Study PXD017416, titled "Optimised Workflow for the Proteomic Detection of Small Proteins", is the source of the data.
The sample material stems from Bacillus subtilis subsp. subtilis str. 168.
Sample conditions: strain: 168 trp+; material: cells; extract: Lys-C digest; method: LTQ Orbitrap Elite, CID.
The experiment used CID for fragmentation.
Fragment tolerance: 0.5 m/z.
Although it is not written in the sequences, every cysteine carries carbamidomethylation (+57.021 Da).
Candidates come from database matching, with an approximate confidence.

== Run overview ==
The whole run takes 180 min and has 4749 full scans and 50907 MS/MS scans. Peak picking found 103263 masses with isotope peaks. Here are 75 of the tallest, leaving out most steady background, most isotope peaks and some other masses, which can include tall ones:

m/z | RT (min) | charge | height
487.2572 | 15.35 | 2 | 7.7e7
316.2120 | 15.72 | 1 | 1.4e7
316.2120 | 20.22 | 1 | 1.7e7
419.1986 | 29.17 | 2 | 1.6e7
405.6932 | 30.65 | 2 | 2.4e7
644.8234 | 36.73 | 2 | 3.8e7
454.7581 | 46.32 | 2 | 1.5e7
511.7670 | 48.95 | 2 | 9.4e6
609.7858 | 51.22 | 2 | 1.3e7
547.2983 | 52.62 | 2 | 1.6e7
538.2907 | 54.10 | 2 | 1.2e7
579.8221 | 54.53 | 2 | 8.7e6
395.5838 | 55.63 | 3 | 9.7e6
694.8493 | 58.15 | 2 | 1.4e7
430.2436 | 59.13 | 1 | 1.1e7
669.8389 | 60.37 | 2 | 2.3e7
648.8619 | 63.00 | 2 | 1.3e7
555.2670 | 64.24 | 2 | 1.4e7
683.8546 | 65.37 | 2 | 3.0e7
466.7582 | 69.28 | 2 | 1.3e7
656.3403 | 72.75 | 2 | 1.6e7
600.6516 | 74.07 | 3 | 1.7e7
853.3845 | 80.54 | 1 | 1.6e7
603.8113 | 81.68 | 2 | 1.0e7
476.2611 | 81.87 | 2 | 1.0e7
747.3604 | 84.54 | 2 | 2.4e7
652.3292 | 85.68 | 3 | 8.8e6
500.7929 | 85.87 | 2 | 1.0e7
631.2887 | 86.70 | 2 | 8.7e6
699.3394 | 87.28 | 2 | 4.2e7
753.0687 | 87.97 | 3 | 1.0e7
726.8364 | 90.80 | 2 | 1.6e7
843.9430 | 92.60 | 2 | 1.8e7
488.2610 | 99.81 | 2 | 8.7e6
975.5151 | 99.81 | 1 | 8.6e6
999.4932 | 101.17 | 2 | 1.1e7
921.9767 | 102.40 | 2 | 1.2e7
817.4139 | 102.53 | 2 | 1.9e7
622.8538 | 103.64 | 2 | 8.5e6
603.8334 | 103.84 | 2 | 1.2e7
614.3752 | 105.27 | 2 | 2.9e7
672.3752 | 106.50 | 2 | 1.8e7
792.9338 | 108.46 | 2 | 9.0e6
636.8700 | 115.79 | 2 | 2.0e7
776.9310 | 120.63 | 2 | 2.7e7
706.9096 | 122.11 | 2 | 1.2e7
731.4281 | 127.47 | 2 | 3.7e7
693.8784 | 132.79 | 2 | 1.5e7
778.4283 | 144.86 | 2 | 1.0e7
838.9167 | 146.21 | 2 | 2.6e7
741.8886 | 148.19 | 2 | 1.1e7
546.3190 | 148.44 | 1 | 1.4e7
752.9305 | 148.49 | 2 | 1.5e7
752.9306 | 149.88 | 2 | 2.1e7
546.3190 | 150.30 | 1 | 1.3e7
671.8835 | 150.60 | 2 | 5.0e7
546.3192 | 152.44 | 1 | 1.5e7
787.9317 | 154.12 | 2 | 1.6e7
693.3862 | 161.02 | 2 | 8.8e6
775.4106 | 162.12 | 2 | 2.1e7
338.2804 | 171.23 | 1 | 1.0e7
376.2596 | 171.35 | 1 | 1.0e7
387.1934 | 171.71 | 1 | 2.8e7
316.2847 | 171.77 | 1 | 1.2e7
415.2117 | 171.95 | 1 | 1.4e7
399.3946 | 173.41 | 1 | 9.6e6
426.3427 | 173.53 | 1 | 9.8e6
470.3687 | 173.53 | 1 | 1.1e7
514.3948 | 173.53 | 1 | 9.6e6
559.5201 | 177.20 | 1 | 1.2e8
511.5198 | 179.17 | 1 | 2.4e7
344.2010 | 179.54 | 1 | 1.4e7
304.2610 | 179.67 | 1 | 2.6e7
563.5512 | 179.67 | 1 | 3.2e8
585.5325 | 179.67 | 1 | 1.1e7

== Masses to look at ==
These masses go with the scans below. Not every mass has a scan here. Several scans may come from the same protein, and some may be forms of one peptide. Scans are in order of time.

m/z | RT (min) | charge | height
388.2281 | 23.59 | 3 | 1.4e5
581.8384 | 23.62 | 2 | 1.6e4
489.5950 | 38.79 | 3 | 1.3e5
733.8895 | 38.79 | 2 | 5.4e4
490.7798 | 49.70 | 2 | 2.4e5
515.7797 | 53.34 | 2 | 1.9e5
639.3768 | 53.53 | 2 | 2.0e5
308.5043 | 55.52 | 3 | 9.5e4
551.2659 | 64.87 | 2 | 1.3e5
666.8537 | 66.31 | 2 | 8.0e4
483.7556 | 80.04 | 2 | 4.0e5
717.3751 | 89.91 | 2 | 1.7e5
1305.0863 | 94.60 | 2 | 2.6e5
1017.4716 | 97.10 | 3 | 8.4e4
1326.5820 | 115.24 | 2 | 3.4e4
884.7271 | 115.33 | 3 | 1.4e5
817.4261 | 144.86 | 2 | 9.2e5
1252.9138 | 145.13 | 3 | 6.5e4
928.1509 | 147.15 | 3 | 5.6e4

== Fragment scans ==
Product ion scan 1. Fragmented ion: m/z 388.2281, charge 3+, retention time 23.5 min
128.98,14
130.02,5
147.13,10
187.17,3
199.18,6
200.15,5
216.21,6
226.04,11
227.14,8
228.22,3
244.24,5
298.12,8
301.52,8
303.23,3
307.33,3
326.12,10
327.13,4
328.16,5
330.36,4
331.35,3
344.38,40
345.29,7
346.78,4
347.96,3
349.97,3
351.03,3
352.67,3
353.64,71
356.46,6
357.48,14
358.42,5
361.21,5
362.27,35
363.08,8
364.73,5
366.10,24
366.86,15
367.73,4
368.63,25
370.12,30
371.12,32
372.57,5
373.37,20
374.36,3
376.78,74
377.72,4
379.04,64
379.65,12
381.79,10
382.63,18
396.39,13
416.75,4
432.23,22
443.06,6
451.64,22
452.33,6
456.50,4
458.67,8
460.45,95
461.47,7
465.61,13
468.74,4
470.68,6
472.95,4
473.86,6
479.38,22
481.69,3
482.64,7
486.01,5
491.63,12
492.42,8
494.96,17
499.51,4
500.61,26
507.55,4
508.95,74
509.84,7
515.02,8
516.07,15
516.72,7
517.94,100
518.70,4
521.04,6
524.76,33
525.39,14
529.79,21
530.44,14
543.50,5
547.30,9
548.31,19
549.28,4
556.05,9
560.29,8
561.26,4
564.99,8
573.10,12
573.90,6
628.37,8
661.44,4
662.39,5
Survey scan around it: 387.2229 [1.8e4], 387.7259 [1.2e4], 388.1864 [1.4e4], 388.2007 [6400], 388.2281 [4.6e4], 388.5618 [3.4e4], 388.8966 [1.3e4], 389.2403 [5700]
Peak assignments: y1 = 147.13, b2-H2O = 226.04, b3 = 373.37, y7^2 = 460.45, b8^2 = 508.95, y4 = 530.44
Leading candidate: [+43.0058]-SLEFLRRAK (0.90)
Source protein: Lipoyl synthase (lipA, O32129)

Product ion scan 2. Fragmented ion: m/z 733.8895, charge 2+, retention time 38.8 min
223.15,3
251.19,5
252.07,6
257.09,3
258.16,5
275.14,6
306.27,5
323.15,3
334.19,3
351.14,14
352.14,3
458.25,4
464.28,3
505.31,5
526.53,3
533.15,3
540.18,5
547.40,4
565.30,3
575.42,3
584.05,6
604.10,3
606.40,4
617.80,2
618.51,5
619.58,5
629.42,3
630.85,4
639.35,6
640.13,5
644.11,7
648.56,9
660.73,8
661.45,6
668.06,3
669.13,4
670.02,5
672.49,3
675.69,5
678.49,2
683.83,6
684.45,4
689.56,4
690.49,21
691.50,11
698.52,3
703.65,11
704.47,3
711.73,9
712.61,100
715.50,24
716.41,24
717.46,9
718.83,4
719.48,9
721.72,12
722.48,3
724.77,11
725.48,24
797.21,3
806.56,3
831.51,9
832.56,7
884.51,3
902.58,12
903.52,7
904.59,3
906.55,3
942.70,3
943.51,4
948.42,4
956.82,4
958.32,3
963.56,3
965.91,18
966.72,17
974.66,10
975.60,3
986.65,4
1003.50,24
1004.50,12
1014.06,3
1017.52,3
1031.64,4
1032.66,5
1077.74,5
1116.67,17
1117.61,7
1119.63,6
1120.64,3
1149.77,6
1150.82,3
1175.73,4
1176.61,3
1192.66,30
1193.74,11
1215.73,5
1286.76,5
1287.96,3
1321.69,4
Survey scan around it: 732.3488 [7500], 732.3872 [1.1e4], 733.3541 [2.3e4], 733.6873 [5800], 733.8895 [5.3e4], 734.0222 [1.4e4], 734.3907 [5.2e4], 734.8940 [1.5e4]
Peak assignments: b2 = 252.07, y2-NH3 = 258.16, y2 = 275.14, a3 = 323.15, b3 = 351.14, b3 M+1 = 352.14, b4 = 464.28, y4 = 505.31, b5-H2O = 547.40, b5 = 565.30, y5 = 661.45, precursor-H2O^2 = 724.77, b8 = 806.56, y7 = 831.51, y8-H2O = 884.51, y8 = 902.58, y8 M+1 = 903.52, y9 = 1003.50, y9 M+1 = 1004.50, b10 = 1077.74, y10 = 1116.67, y10 M+1 = 1117.61, b11-NH3 = 1175.73, b11-NH3 M+1 = 1176.61, b11 = 1192.66, b11 M+1 = 1193.74, y11 = 1215.73, y12 = 1286.76
Leading candidate: [+43.0058]-HAVITAVARDDQK (0.90)
Source protein: Lipoyl synthase (lipA, O32129)

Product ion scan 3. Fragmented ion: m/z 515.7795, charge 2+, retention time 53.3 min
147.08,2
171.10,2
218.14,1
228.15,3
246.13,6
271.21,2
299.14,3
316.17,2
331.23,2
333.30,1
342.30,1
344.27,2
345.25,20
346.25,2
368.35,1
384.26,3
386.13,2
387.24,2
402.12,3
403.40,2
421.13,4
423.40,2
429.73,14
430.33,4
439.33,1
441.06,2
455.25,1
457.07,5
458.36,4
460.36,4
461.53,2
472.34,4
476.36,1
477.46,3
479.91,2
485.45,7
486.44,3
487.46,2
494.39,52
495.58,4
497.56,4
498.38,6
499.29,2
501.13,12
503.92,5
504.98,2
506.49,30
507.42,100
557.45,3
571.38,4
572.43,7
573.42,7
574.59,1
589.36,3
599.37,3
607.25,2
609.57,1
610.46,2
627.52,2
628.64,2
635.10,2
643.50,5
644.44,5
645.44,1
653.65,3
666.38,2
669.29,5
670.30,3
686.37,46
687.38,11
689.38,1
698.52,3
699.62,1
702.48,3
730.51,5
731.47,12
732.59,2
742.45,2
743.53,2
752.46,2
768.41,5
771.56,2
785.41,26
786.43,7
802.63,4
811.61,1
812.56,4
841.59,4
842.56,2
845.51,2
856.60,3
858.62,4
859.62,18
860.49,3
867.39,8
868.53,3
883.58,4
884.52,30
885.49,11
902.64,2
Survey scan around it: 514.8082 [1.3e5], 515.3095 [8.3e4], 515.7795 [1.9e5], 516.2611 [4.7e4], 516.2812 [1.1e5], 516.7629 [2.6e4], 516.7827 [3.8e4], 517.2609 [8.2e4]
Peak assignments: y1 = 147.08, y2 = 246.13, y3 = 345.25, y7^2 = 429.73, y4 = 460.36, y5 = 589.36, b5-NH3 = 669.29, b5 = 686.37, b5 M+1 = 687.38, y6 = 702.48, b6-NH3 = 768.41, b6 = 785.41, b6 M+1 = 786.43, y7-NH3 = 841.59, y7-NH3 M+1 = 842.56, y7 = 858.62, b7-NH3 = 867.39, b7-NH3 M+1 = 868.53, b7 = 884.52, b7 M+1 = 885.49
Leading candidate: [+43.0058]-ERIEDVVK (0.85); else something else (0.15)
Source protein: N-acetyldiaminopimelate deacetylase (ykuR, O34916)

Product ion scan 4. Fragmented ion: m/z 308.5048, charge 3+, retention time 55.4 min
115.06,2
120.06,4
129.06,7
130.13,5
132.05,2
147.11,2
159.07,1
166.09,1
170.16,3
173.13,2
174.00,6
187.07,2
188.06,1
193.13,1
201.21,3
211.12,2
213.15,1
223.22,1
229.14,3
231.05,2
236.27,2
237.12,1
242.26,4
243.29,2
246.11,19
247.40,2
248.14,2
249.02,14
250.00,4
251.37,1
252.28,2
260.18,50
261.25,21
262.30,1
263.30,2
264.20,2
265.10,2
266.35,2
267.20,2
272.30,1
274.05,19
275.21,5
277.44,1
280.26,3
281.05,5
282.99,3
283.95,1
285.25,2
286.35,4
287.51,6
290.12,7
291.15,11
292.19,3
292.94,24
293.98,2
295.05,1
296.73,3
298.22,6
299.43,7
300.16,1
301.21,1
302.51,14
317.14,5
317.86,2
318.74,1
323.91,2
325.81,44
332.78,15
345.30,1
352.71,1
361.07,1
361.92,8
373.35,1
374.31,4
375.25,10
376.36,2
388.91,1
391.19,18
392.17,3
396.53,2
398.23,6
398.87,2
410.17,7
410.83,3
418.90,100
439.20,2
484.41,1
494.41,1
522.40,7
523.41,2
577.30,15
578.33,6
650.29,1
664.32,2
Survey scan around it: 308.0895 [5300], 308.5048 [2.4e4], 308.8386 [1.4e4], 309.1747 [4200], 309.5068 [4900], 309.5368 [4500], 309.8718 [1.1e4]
Peak assignments: Imm-F = 120.06, y1 = 147.11, a2 = 246.11, y2 = 260.18, b2 = 274.05, precursor-H2O^3 = 302.51, y5^2 = 325.81, b5^2 = 332.78, y3 = 375.25, y3 M+1 = 376.36, y6^2 = 418.90, y4 = 522.40, y4 M+1 = 523.41
Leading candidate: SWKFDIK (0.99)
Source protein: NH(3)-dependent NAD(+) synthetase (nadE, P08164)

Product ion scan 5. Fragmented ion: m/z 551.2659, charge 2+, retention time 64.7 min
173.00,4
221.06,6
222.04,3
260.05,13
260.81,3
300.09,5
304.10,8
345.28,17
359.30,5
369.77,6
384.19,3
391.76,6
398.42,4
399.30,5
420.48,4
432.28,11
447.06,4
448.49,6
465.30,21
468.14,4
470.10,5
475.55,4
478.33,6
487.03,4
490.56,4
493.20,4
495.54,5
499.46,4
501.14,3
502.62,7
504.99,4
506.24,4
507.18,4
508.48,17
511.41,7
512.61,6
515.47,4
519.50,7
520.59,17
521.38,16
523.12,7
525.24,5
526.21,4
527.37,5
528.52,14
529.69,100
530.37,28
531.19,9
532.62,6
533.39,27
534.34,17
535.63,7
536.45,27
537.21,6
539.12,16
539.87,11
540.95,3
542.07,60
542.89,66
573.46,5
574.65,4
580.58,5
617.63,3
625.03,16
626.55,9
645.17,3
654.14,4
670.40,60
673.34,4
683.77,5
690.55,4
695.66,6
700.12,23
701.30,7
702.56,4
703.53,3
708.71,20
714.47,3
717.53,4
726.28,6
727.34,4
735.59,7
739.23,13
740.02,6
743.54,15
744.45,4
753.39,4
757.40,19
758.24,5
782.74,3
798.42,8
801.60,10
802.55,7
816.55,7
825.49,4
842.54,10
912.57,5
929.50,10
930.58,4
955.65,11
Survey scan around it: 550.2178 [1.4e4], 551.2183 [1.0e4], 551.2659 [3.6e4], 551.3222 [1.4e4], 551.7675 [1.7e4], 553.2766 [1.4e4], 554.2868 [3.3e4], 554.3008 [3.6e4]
Peak assignments: b2 = 304.10, y3 = 345.28, b3 = 432.28, y8^2 = 465.30, precursor-H2O^2 = 542.07, y5 = 573.46, y6 = 670.40, b6 = 757.40, b6 M+1 = 758.24, y8-NH3 = 912.57, y8 = 929.50, y8 M+1 = 930.58, b8 = 955.65
Leading candidate: [+43.0058]-EMQPDIPTK (0.85); else something else (0.15)
Source protein: Lipoyl synthase (lipA, O32129)

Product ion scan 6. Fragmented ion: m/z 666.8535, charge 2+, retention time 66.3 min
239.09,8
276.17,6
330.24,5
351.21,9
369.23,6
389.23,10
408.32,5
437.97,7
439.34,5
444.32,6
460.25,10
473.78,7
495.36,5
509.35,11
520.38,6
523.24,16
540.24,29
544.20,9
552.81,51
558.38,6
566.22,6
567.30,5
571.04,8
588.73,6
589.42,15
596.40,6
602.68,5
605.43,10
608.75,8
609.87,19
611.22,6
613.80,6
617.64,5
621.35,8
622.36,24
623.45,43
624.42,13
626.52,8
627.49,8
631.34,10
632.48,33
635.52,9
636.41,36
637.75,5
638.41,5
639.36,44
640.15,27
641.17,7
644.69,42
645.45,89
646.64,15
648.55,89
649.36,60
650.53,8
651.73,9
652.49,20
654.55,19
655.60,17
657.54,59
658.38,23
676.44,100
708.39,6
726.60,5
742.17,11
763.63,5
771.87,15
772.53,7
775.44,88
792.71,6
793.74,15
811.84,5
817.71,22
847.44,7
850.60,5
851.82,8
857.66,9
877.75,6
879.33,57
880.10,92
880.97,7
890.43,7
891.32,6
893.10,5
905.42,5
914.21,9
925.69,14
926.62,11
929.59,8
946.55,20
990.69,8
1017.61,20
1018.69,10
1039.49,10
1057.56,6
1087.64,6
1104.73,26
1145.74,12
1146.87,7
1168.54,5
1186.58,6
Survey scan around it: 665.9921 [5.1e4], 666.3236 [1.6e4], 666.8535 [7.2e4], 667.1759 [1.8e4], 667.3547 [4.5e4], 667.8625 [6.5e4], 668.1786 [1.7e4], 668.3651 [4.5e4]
Peak assignments: y2 = 276.17, b4-H2O = 369.23, y3 = 389.23, y4 = 460.25, y8^2 = 473.78, y9^2 = 509.35, y10^2 = 552.81, b5 = 558.38, y5 = 589.42, b6-H2O = 639.36, y6 = 676.44, y7 = 775.44, y8-NH3 = 929.59, y8 = 946.55, y9 = 1017.61, y9 M+1 = 1018.69, b10 = 1057.56, y10-NH3 = 1087.64, y10 = 1104.73, b11 = 1186.58
Leading candidate: EVSAK[+43.0058]VSEALEK (0.90)
Source protein: NH(3)-dependent NAD(+) synthetase (nadE, P08164)

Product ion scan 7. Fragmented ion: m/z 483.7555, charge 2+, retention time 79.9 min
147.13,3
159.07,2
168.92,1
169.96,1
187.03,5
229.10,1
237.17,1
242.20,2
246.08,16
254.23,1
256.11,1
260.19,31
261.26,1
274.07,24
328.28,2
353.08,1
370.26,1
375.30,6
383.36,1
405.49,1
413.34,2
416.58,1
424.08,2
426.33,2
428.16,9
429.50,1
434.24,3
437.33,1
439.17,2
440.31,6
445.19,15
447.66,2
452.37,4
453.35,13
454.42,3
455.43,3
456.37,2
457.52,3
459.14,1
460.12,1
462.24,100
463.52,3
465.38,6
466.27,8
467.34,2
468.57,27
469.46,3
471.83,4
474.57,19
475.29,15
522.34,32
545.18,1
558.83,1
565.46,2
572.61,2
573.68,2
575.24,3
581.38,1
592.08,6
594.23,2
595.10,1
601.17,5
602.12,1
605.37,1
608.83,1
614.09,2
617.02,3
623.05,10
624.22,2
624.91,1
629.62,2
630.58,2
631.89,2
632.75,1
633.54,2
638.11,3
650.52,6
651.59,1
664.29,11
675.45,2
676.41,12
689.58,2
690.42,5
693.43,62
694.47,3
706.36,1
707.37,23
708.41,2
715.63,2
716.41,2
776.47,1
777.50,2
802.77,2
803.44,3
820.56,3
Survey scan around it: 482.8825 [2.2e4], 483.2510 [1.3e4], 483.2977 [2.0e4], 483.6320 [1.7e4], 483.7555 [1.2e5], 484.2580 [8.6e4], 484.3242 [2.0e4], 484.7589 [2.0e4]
Compared with scan 4, this peptide measures about 43.00 Da heavier. The peaks in common include scan 4's b2, y1, y2, y3 and y4. Shifted by that mass, divided by the ion's charge: that scan's y6^2 to 440.31.
Peak assignments: y1 = 147.13, a2 = 246.08, y2 = 260.19, b2 = 274.07, y3 = 375.30, b3-NH3 = 428.16, y6^2 = 440.31, b3 = 445.19, precursor-H2O^2 = 474.57, y4 = 522.34, b4-NH3 = 575.24, y5-NH3 = 676.41, y5 = 693.43, y5 M+1 = 694.47, b5 = 707.37, b5 M+1 = 708.41, b6-NH3 = 803.44, b6 = 820.56
Leading candidate: SWK[+43.0058]FDIK (0.90)
Source protein: NH(3)-dependent NAD(+) synthetase (nadE, P08164)

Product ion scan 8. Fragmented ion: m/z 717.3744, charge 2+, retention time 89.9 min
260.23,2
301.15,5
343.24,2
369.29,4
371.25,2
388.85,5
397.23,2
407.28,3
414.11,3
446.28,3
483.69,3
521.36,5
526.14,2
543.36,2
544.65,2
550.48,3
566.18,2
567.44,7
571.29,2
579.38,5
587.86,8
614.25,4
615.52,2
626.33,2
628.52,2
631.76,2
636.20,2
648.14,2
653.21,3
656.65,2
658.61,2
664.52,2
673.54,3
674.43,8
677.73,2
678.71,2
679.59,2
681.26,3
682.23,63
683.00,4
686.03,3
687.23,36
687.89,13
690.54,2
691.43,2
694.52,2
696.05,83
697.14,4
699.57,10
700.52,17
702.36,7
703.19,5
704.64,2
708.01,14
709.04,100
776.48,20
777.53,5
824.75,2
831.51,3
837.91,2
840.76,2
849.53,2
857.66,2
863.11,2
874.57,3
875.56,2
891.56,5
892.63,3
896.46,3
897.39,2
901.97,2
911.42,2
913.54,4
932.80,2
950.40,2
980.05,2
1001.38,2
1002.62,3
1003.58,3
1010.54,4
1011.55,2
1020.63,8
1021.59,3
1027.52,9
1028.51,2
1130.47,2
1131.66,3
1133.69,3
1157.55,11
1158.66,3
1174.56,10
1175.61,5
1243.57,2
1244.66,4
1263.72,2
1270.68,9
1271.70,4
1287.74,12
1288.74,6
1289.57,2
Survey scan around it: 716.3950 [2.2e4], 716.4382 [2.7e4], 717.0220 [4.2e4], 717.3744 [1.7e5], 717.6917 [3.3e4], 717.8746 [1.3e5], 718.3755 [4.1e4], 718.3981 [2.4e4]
Peak assignments: y2 = 260.23, b2 = 301.15, y6^2 = 388.85, y3 = 407.28, y7^2 = 446.28, y4 = 521.36, y9^2 = 567.44, y6 = 776.48, y6 M+1 = 777.53, y7-NH3 = 874.57, y7 = 891.56, y7 M+1 = 892.63, b7-NH3 = 896.46, b7-NH3 M+1 = 897.39, b7 = 913.54, y8-H2O = 1002.62, y8-NH3 = 1003.58, b8-NH3 = 1010.54, b8-NH3 M+1 = 1011.55, y8 = 1020.63, y8 M+1 = 1021.59, b8 = 1027.52, b8 M+1 = 1028.51, y9 = 1133.69, b9-NH3 = 1157.55, b9-NH3 M+1 = 1158.66, b9 = 1174.56, b9 M+1 = 1175.61, y10-H2O = 1244.66, b10-NH3 = 1270.68, b10-NH3 M+1 = 1271.70, b10 = 1287.74, b10 M+1 = 1288.74
Leading candidate: [+43.0058]-QEIEDRVNFLK (0.85); else something else (0.15)
Source protein: NH(3)-dependent NAD(+) synthetase (nadE, P08164)

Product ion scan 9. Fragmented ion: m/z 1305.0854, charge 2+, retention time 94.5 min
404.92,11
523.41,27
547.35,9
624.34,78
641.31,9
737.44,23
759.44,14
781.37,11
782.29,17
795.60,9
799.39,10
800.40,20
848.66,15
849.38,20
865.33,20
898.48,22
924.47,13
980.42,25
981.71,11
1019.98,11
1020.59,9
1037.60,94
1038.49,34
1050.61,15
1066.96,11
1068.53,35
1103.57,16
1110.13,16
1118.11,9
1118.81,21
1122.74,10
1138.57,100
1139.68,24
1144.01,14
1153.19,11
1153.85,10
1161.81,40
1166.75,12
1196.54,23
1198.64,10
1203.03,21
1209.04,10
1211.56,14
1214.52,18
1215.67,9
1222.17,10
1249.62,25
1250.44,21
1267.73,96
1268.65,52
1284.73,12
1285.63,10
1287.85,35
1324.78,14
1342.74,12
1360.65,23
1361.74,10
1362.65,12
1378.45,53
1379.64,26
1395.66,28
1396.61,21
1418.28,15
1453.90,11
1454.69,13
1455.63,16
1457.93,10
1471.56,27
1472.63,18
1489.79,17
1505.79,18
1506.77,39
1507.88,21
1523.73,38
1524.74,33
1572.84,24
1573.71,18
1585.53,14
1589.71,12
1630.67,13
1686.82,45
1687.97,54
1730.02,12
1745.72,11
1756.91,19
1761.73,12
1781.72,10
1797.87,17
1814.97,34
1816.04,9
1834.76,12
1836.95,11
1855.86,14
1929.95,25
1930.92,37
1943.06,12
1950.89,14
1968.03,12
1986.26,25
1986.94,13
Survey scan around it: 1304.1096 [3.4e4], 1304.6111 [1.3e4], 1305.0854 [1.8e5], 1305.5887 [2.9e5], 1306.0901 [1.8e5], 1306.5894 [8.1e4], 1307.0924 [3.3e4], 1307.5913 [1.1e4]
Peak assignments: y4 = 523.41, y5 = 624.34, y6 = 737.44, y8 = 980.42, y9 = 1037.60, y9 M+1 = 1038.49, b10-H2O = 1068.53, y19^2 = 1118.11, y10 = 1138.57, y10 M+1 = 1139.68, y20^2 = 1161.81, b11-H2O = 1196.54, b11 = 1214.52, b11 M+1 = 1215.67, y11-H2O = 1249.62, y11-H2O M+1 = 1250.44, y11 = 1267.73, y11 M+1 = 1268.65, b12 = 1342.74, y12 = 1395.66, y12 M+1 = 1396.61, b13-NH3 = 1454.69, b13 = 1471.56, b13 M+1 = 1472.63, y13-H2O = 1505.79, y13-NH3 = 1506.77, y13-NH3 M+1 = 1507.88, y13 = 1523.73, y13 M+1 = 1524.74, b14 = 1572.84, b14 M+1 = 1573.71, y14 = 1686.82, y14 M+1 = 1687.97, y15-NH3 = 1797.87, y15 = 1814.97, y15 M+1 = 1816.04, b17-NH3 = 1855.86, y16 = 1929.95
Leading candidate: STVSAFSDQYQQETGDQLTDFNK (0.99)
Source protein: NH(3)-dependent NAD(+) synthetase (nadE, P08164)

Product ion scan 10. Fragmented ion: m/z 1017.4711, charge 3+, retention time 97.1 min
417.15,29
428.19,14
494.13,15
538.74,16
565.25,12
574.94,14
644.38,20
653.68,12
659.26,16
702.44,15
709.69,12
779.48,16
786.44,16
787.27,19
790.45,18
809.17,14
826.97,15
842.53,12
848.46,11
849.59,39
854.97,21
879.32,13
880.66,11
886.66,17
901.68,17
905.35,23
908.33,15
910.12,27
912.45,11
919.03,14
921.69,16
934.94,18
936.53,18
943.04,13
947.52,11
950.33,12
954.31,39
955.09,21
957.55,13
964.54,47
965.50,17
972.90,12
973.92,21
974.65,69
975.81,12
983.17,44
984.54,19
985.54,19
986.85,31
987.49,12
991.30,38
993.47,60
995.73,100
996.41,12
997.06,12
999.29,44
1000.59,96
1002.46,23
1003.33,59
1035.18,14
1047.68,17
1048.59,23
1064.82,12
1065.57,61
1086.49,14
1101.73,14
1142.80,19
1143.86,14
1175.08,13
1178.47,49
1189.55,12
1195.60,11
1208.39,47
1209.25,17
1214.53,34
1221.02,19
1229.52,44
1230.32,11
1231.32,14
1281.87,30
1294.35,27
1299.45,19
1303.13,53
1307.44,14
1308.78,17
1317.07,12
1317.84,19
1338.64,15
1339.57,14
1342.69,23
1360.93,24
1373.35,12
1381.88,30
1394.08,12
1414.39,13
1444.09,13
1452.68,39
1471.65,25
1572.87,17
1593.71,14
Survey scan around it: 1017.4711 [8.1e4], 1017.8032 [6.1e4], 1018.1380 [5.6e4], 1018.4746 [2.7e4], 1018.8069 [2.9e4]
Compared with scan 9, the neutral mass is about 441.24 Da heavier. The peaks in common include that scan's b11, b12 and b13. Moved by the same mass, divided by the ion's charge: scan 9's y4 to 964.54 (y8 here), y5 to 1065.57 (y9 here), y6 to 1178.47 (y10 here), y19^2 to 1338.64 (y23^2 here).
Peak assignments: y4 = 417.15, b5-H2O = 428.19, y6 = 702.44, y14^2 = 790.45, y7 = 849.59, y15^2 = 854.97, y16^2 = 919.03, y8-NH3 = 947.52, y8 = 964.54, y8 M+1 = 965.50, y17^2 = 983.17, b18^2 = 993.47, y18^2 = 1064.82, y9 = 1065.57, b10 = 1086.49, b20^2 = 1101.73, b21^2 = 1175.08, y10 = 1178.47, b11 = 1214.53, y21^2 = 1229.52, y22^2 = 1303.13, b23-H2O^2 = 1308.78, b23^2 = 1317.84, y23^2 = 1338.64, b12 = 1342.69, y24^2 = 1381.88, b26^2 = 1452.68, b13 = 1471.65
Leading candidate: STVSAFSDQYQQETGDQLTDFNK[+43.0058]GNVK (0.90)
Source protein: NH(3)-dependent NAD(+) synthetase (nadE, P08164)

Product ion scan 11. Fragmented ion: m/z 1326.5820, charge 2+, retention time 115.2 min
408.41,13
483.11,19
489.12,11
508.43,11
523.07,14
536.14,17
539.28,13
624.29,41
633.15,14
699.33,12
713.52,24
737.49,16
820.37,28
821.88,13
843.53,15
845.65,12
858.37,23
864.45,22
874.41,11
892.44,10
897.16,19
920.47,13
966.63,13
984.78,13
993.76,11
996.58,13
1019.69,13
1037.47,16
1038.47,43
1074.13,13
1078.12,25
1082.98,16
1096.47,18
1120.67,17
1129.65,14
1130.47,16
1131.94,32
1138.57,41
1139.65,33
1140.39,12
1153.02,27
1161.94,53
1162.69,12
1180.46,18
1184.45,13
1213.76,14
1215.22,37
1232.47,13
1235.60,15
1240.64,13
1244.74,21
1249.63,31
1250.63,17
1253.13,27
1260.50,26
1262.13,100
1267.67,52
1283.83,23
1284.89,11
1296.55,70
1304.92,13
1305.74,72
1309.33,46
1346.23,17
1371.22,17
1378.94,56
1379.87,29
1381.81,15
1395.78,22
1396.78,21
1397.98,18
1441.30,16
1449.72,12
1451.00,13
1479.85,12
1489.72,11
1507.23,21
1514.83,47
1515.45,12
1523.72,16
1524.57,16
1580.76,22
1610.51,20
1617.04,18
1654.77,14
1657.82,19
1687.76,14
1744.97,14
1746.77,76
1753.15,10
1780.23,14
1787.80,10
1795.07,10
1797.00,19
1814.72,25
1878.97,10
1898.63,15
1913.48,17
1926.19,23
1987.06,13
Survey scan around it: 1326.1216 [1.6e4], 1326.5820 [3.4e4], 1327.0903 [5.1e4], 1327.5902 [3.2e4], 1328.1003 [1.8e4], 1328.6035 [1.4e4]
Compared with scan 9, this peptide measures about 42.99 Da heavier. Shared peaks include that scan's y6, y9, y10, y11, y12, y13, y15 and y20^2. Moved by the same mass: that scan's b13 to 1514.83.
Peak assignments: y3 = 408.41, b5 = 489.12, y4 = 523.07, y5 = 624.29, y6 = 737.49, b8-H2O = 820.37, b9 = 966.63, y9 = 1037.47, b10 = 1129.65, y10 = 1138.57, y10 M+1 = 1139.65, y20^2 = 1161.94, b11-NH3 = 1240.64, y11 = 1267.67, y12 = 1395.78, y12 M+1 = 1396.78, b13 = 1514.83, y13 = 1523.72, y13 M+1 = 1524.57, b15-H2O = 1654.77, b16 = 1787.80, y15 = 1814.72
Leading candidate: [+43.0058]-STVSAFSDQYQQETGDQLTDFNK (0.65); else something else (0.35)
Source protein: NH(3)-dependent NAD(+) synthetase (nadE, P08164), if the peptide is right

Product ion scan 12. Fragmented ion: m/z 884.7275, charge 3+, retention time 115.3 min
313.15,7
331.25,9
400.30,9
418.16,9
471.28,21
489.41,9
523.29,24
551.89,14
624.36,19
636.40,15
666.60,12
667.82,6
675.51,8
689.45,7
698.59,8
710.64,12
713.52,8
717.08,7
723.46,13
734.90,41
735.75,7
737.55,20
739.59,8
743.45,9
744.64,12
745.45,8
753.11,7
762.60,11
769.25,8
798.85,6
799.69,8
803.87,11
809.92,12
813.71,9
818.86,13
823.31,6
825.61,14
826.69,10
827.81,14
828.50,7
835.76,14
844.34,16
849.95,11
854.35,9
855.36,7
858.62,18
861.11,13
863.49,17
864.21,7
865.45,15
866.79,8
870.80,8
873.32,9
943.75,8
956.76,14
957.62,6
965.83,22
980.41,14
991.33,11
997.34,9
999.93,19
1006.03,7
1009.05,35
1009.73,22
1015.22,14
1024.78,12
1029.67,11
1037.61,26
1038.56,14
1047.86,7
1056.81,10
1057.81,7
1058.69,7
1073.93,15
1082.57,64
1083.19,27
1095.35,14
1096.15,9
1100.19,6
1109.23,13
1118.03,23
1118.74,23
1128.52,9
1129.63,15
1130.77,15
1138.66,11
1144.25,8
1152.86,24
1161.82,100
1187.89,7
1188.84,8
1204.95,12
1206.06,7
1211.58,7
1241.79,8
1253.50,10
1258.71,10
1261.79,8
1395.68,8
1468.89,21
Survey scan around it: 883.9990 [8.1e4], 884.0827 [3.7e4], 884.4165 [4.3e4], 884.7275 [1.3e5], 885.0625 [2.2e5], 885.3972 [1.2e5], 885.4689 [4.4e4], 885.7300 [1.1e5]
Against scan 9, this peptide measures about 43.00 Da heavier. The peaks in common include scan 9's y5, y6, y8, y9, y10, y12, y19^2 and y20^2.
Peak assignments: b3 = 331.25, b4-H2O = 400.30, b5-H2O = 471.28, b5 = 489.41, y4 = 523.29, y5 = 624.36, b6 = 636.40, y12-H2O^2 = 689.45, y12^2 = 698.59, b7 = 723.46, y6 = 737.55, y13^2 = 762.60, y7 = 865.45, y16^2 = 965.83, y8 = 980.41, b18-H2O^2 = 1006.03, y17^2 = 1009.05, b18^2 = 1015.22, y9 = 1037.61, y9 M+1 = 1038.56, y18^2 = 1082.57, y19^2 = 1118.03, b10 = 1129.63, y10 = 1138.66, y20^2 = 1161.82, y22^2 = 1261.79, y12 = 1395.68
Leading candidate: [+43.0058]-STVSAFSDQYQQETGDQLTDFNK (0.85); else something else (0.15)
Source protein: NH(3)-dependent NAD(+) synthetase (nadE, P08164)

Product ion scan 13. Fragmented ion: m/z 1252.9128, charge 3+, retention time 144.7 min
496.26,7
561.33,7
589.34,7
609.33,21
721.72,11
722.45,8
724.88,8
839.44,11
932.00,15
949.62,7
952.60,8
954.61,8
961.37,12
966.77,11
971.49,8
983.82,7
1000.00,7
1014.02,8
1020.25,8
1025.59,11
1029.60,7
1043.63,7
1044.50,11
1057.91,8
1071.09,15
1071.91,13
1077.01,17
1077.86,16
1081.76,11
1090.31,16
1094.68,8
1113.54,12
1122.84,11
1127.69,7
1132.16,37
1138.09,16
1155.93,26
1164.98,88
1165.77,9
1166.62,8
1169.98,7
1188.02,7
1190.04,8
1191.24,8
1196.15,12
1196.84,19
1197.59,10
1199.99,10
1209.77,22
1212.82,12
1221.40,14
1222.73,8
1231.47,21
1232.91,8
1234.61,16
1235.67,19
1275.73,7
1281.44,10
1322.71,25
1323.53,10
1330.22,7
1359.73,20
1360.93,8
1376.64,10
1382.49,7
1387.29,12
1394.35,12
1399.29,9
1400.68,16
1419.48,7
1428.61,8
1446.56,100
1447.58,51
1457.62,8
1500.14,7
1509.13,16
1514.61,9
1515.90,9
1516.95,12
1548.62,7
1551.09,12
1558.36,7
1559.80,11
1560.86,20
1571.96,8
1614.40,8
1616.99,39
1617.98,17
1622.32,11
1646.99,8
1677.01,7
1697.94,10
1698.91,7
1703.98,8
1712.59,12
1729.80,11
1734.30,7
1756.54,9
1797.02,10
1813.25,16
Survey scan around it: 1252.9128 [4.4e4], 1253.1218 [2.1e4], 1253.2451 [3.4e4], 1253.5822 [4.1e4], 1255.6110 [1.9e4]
Peak assignments: b5-H2O = 496.26, y5 or b6-H2O = 609.33, b7-H2O = 722.45, y7 = 839.44, b17^2 = 949.62, y8 = 952.60, b18^2 = 1014.02, y9 or y28^3 = 1081.76, b20-H2O^2 = 1090.31, b10-H2O = 1094.68, b21^2 = 1155.93, y10 = 1196.84, b11 = 1209.77, y23^2 = 1322.71, y11 = 1359.73, y12 = 1446.56, y12 M+1 = 1447.58, y26^2 = 1509.13, b27^2 = 1516.95, y13 = 1559.80, y14 = 1616.99, y14 M+1 = 1617.98, b29-H2O^2 = 1646.99, b30^2 = 1712.59, y15 = 1729.80, b16 = 1797.02
Leading candidate: EPTADLLDEKPQQSDETELGISYDEIDDYLEGK selected as M+1 (0.65); else EPTADLLDEKPQQ[+0.9840]SDETELGISYDEIDDYLEGK (0.10); else EPTADLLDEKPQ[+0.9840]QSDETELGISYDEIDDYLEGK (0.10); else something else (0.15)
Source protein: NH(3)-dependent NAD(+) synthetase (nadE, P08164)

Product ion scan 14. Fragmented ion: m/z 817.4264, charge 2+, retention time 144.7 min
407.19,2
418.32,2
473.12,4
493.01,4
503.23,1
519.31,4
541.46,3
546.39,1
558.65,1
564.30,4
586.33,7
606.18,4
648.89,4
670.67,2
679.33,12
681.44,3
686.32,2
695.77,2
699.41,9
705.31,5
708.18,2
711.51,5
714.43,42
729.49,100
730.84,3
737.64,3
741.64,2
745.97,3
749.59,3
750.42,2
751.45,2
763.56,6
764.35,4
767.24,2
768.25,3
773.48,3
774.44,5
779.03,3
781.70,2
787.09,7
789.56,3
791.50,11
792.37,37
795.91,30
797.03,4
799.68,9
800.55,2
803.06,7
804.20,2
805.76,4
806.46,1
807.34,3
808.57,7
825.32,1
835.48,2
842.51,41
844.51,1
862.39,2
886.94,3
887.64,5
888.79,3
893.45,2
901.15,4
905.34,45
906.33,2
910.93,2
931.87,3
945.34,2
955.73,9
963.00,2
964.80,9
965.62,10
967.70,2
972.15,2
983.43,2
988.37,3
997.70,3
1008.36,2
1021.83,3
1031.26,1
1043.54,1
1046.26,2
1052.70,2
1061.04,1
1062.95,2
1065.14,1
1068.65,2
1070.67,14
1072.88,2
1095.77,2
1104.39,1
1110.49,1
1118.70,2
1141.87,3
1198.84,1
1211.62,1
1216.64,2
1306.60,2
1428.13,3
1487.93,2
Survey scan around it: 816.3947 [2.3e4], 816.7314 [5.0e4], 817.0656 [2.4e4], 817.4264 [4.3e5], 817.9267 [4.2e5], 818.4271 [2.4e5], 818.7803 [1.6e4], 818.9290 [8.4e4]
Peak assignments: y5 = 519.31, b6 = 564.30, b7 = 679.33, y7-H2O = 711.51, y15^2 = 714.43, y7 = 729.49, b8-H2O = 774.44, b8 = 792.37, y8 = 842.51, b9 = 905.34, b9 M+1 = 906.33, y9 = 955.73, y10-H2O = 1052.70, y10 = 1070.67, y11 = 1141.87, b12 = 1216.64
Leading candidate: [+43.0058]-YGDGGADLLPLTGLTK (0.90)
Source protein: NH(3)-dependent NAD(+) synthetase (nadE, P08164)

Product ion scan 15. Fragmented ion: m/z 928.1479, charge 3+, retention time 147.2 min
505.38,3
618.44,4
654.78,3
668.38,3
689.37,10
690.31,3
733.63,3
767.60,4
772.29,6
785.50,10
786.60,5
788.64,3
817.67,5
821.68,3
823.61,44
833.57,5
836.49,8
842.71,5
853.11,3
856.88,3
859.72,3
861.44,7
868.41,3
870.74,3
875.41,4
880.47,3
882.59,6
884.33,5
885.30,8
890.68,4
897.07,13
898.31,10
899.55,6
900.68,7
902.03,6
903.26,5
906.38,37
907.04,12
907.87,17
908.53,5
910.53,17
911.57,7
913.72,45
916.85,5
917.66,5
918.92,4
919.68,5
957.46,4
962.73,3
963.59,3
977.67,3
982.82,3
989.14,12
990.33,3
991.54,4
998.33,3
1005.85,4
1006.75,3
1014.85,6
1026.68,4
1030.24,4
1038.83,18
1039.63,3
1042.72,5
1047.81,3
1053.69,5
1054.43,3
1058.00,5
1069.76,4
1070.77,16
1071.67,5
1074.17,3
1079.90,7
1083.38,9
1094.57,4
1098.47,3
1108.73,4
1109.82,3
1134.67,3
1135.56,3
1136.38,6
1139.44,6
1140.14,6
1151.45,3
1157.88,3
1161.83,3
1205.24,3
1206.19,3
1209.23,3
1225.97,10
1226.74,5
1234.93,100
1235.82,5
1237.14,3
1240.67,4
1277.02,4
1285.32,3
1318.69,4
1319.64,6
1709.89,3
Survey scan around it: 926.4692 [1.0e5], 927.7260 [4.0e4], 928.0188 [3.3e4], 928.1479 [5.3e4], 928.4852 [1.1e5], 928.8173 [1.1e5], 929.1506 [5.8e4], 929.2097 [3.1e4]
Peak assignments: y4 = 505.38, y5 = 618.44, y6 = 689.37, y6 M+1 = 690.31, y21-H2O^3 or y21-NH3^3 = 785.50, y22^3 = 823.61, y15^2 = 836.49, y8 = 875.41, b16^2 = 897.07, b18-H2O^2 = 989.14, b19-H2O^2 = 1038.83, y19^2 = 1070.77, b20^2 = 1083.38, y22-H2O^2 or y22-NH3^2 = 1225.97, y22^2 = 1234.93, b11 = 1240.67
Leading candidate: [+43.0058]-TGLPTELDLQEPERVADSVALMNLK (0.65); else something else (0.35)
Source protein: Lipoyl synthase (lipA, O32129), if the peptide is right

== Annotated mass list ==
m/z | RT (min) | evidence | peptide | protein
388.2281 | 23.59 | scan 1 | [+43.0058]-SLEFLRRAK | lipA
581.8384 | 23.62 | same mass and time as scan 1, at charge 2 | [+43.0058]-SLEFLRRAK | lipA
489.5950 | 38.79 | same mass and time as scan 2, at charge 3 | [+43.0058]-HAVITAVARDDQK | lipA
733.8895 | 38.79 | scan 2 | [+43.0058]-HAVITAVARDDQK | lipA
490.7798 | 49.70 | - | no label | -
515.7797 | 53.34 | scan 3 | [+43.0058]-ERIEDVVK | ykuR
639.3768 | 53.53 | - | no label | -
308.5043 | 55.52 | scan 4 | SWKFDIK | nadE
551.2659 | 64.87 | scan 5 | [+43.0058]-EMQPDIPTK | lipA
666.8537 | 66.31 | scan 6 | EVSAK[+43.0058]VSEALEK | nadE
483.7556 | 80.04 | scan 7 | SWK[+43.0058]FDIK | nadE
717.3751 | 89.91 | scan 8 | [+43.0058]-QEIEDRVNFLK | nadE
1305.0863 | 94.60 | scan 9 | STVSAFSDQYQQETGDQLTDFNK | nadE
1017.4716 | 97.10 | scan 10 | STVSAFSDQYQQETGDQLTDFNK[+43.0058]GNVK | nadE
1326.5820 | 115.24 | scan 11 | [+43.0058]-STVSAFSDQYQQETGDQLTDFNK (uncertain) | nadE, if the peptide is right
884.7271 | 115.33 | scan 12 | [+43.0058]-STVSAFSDQYQQETGDQLTDFNK | nadE
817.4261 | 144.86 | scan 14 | [+43.0058]-YGDGGADLLPLTGLTK | nadE
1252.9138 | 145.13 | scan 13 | EPTADLLDEKPQQSDETELGISYDEIDDYLEGK selected as M+1 (modification uncertain) | nadE
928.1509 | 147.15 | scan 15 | [+43.0058]-TGLPTELDLQEPERVADSVALMNLK (uncertain) | lipA, if the peptide is right

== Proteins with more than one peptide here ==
- Scans 1, 2 and 5: 3 peptides of Lipoyl synthase (lipA, O32129). These scans cover residues 103-115 and 186-203 of its 298 residues. Scan 15 may belong here too.
- Scans 4, 6, 7, 8, 9, 10, 12, 13 and 14: 7 peptides of NH(3)-dependent NAD(+) synthetase (nadE, P08164). These scans cover residues 21-31, 103-136, 172-187 and 207-251 of its 272 residues. Scan 11 may belong here too.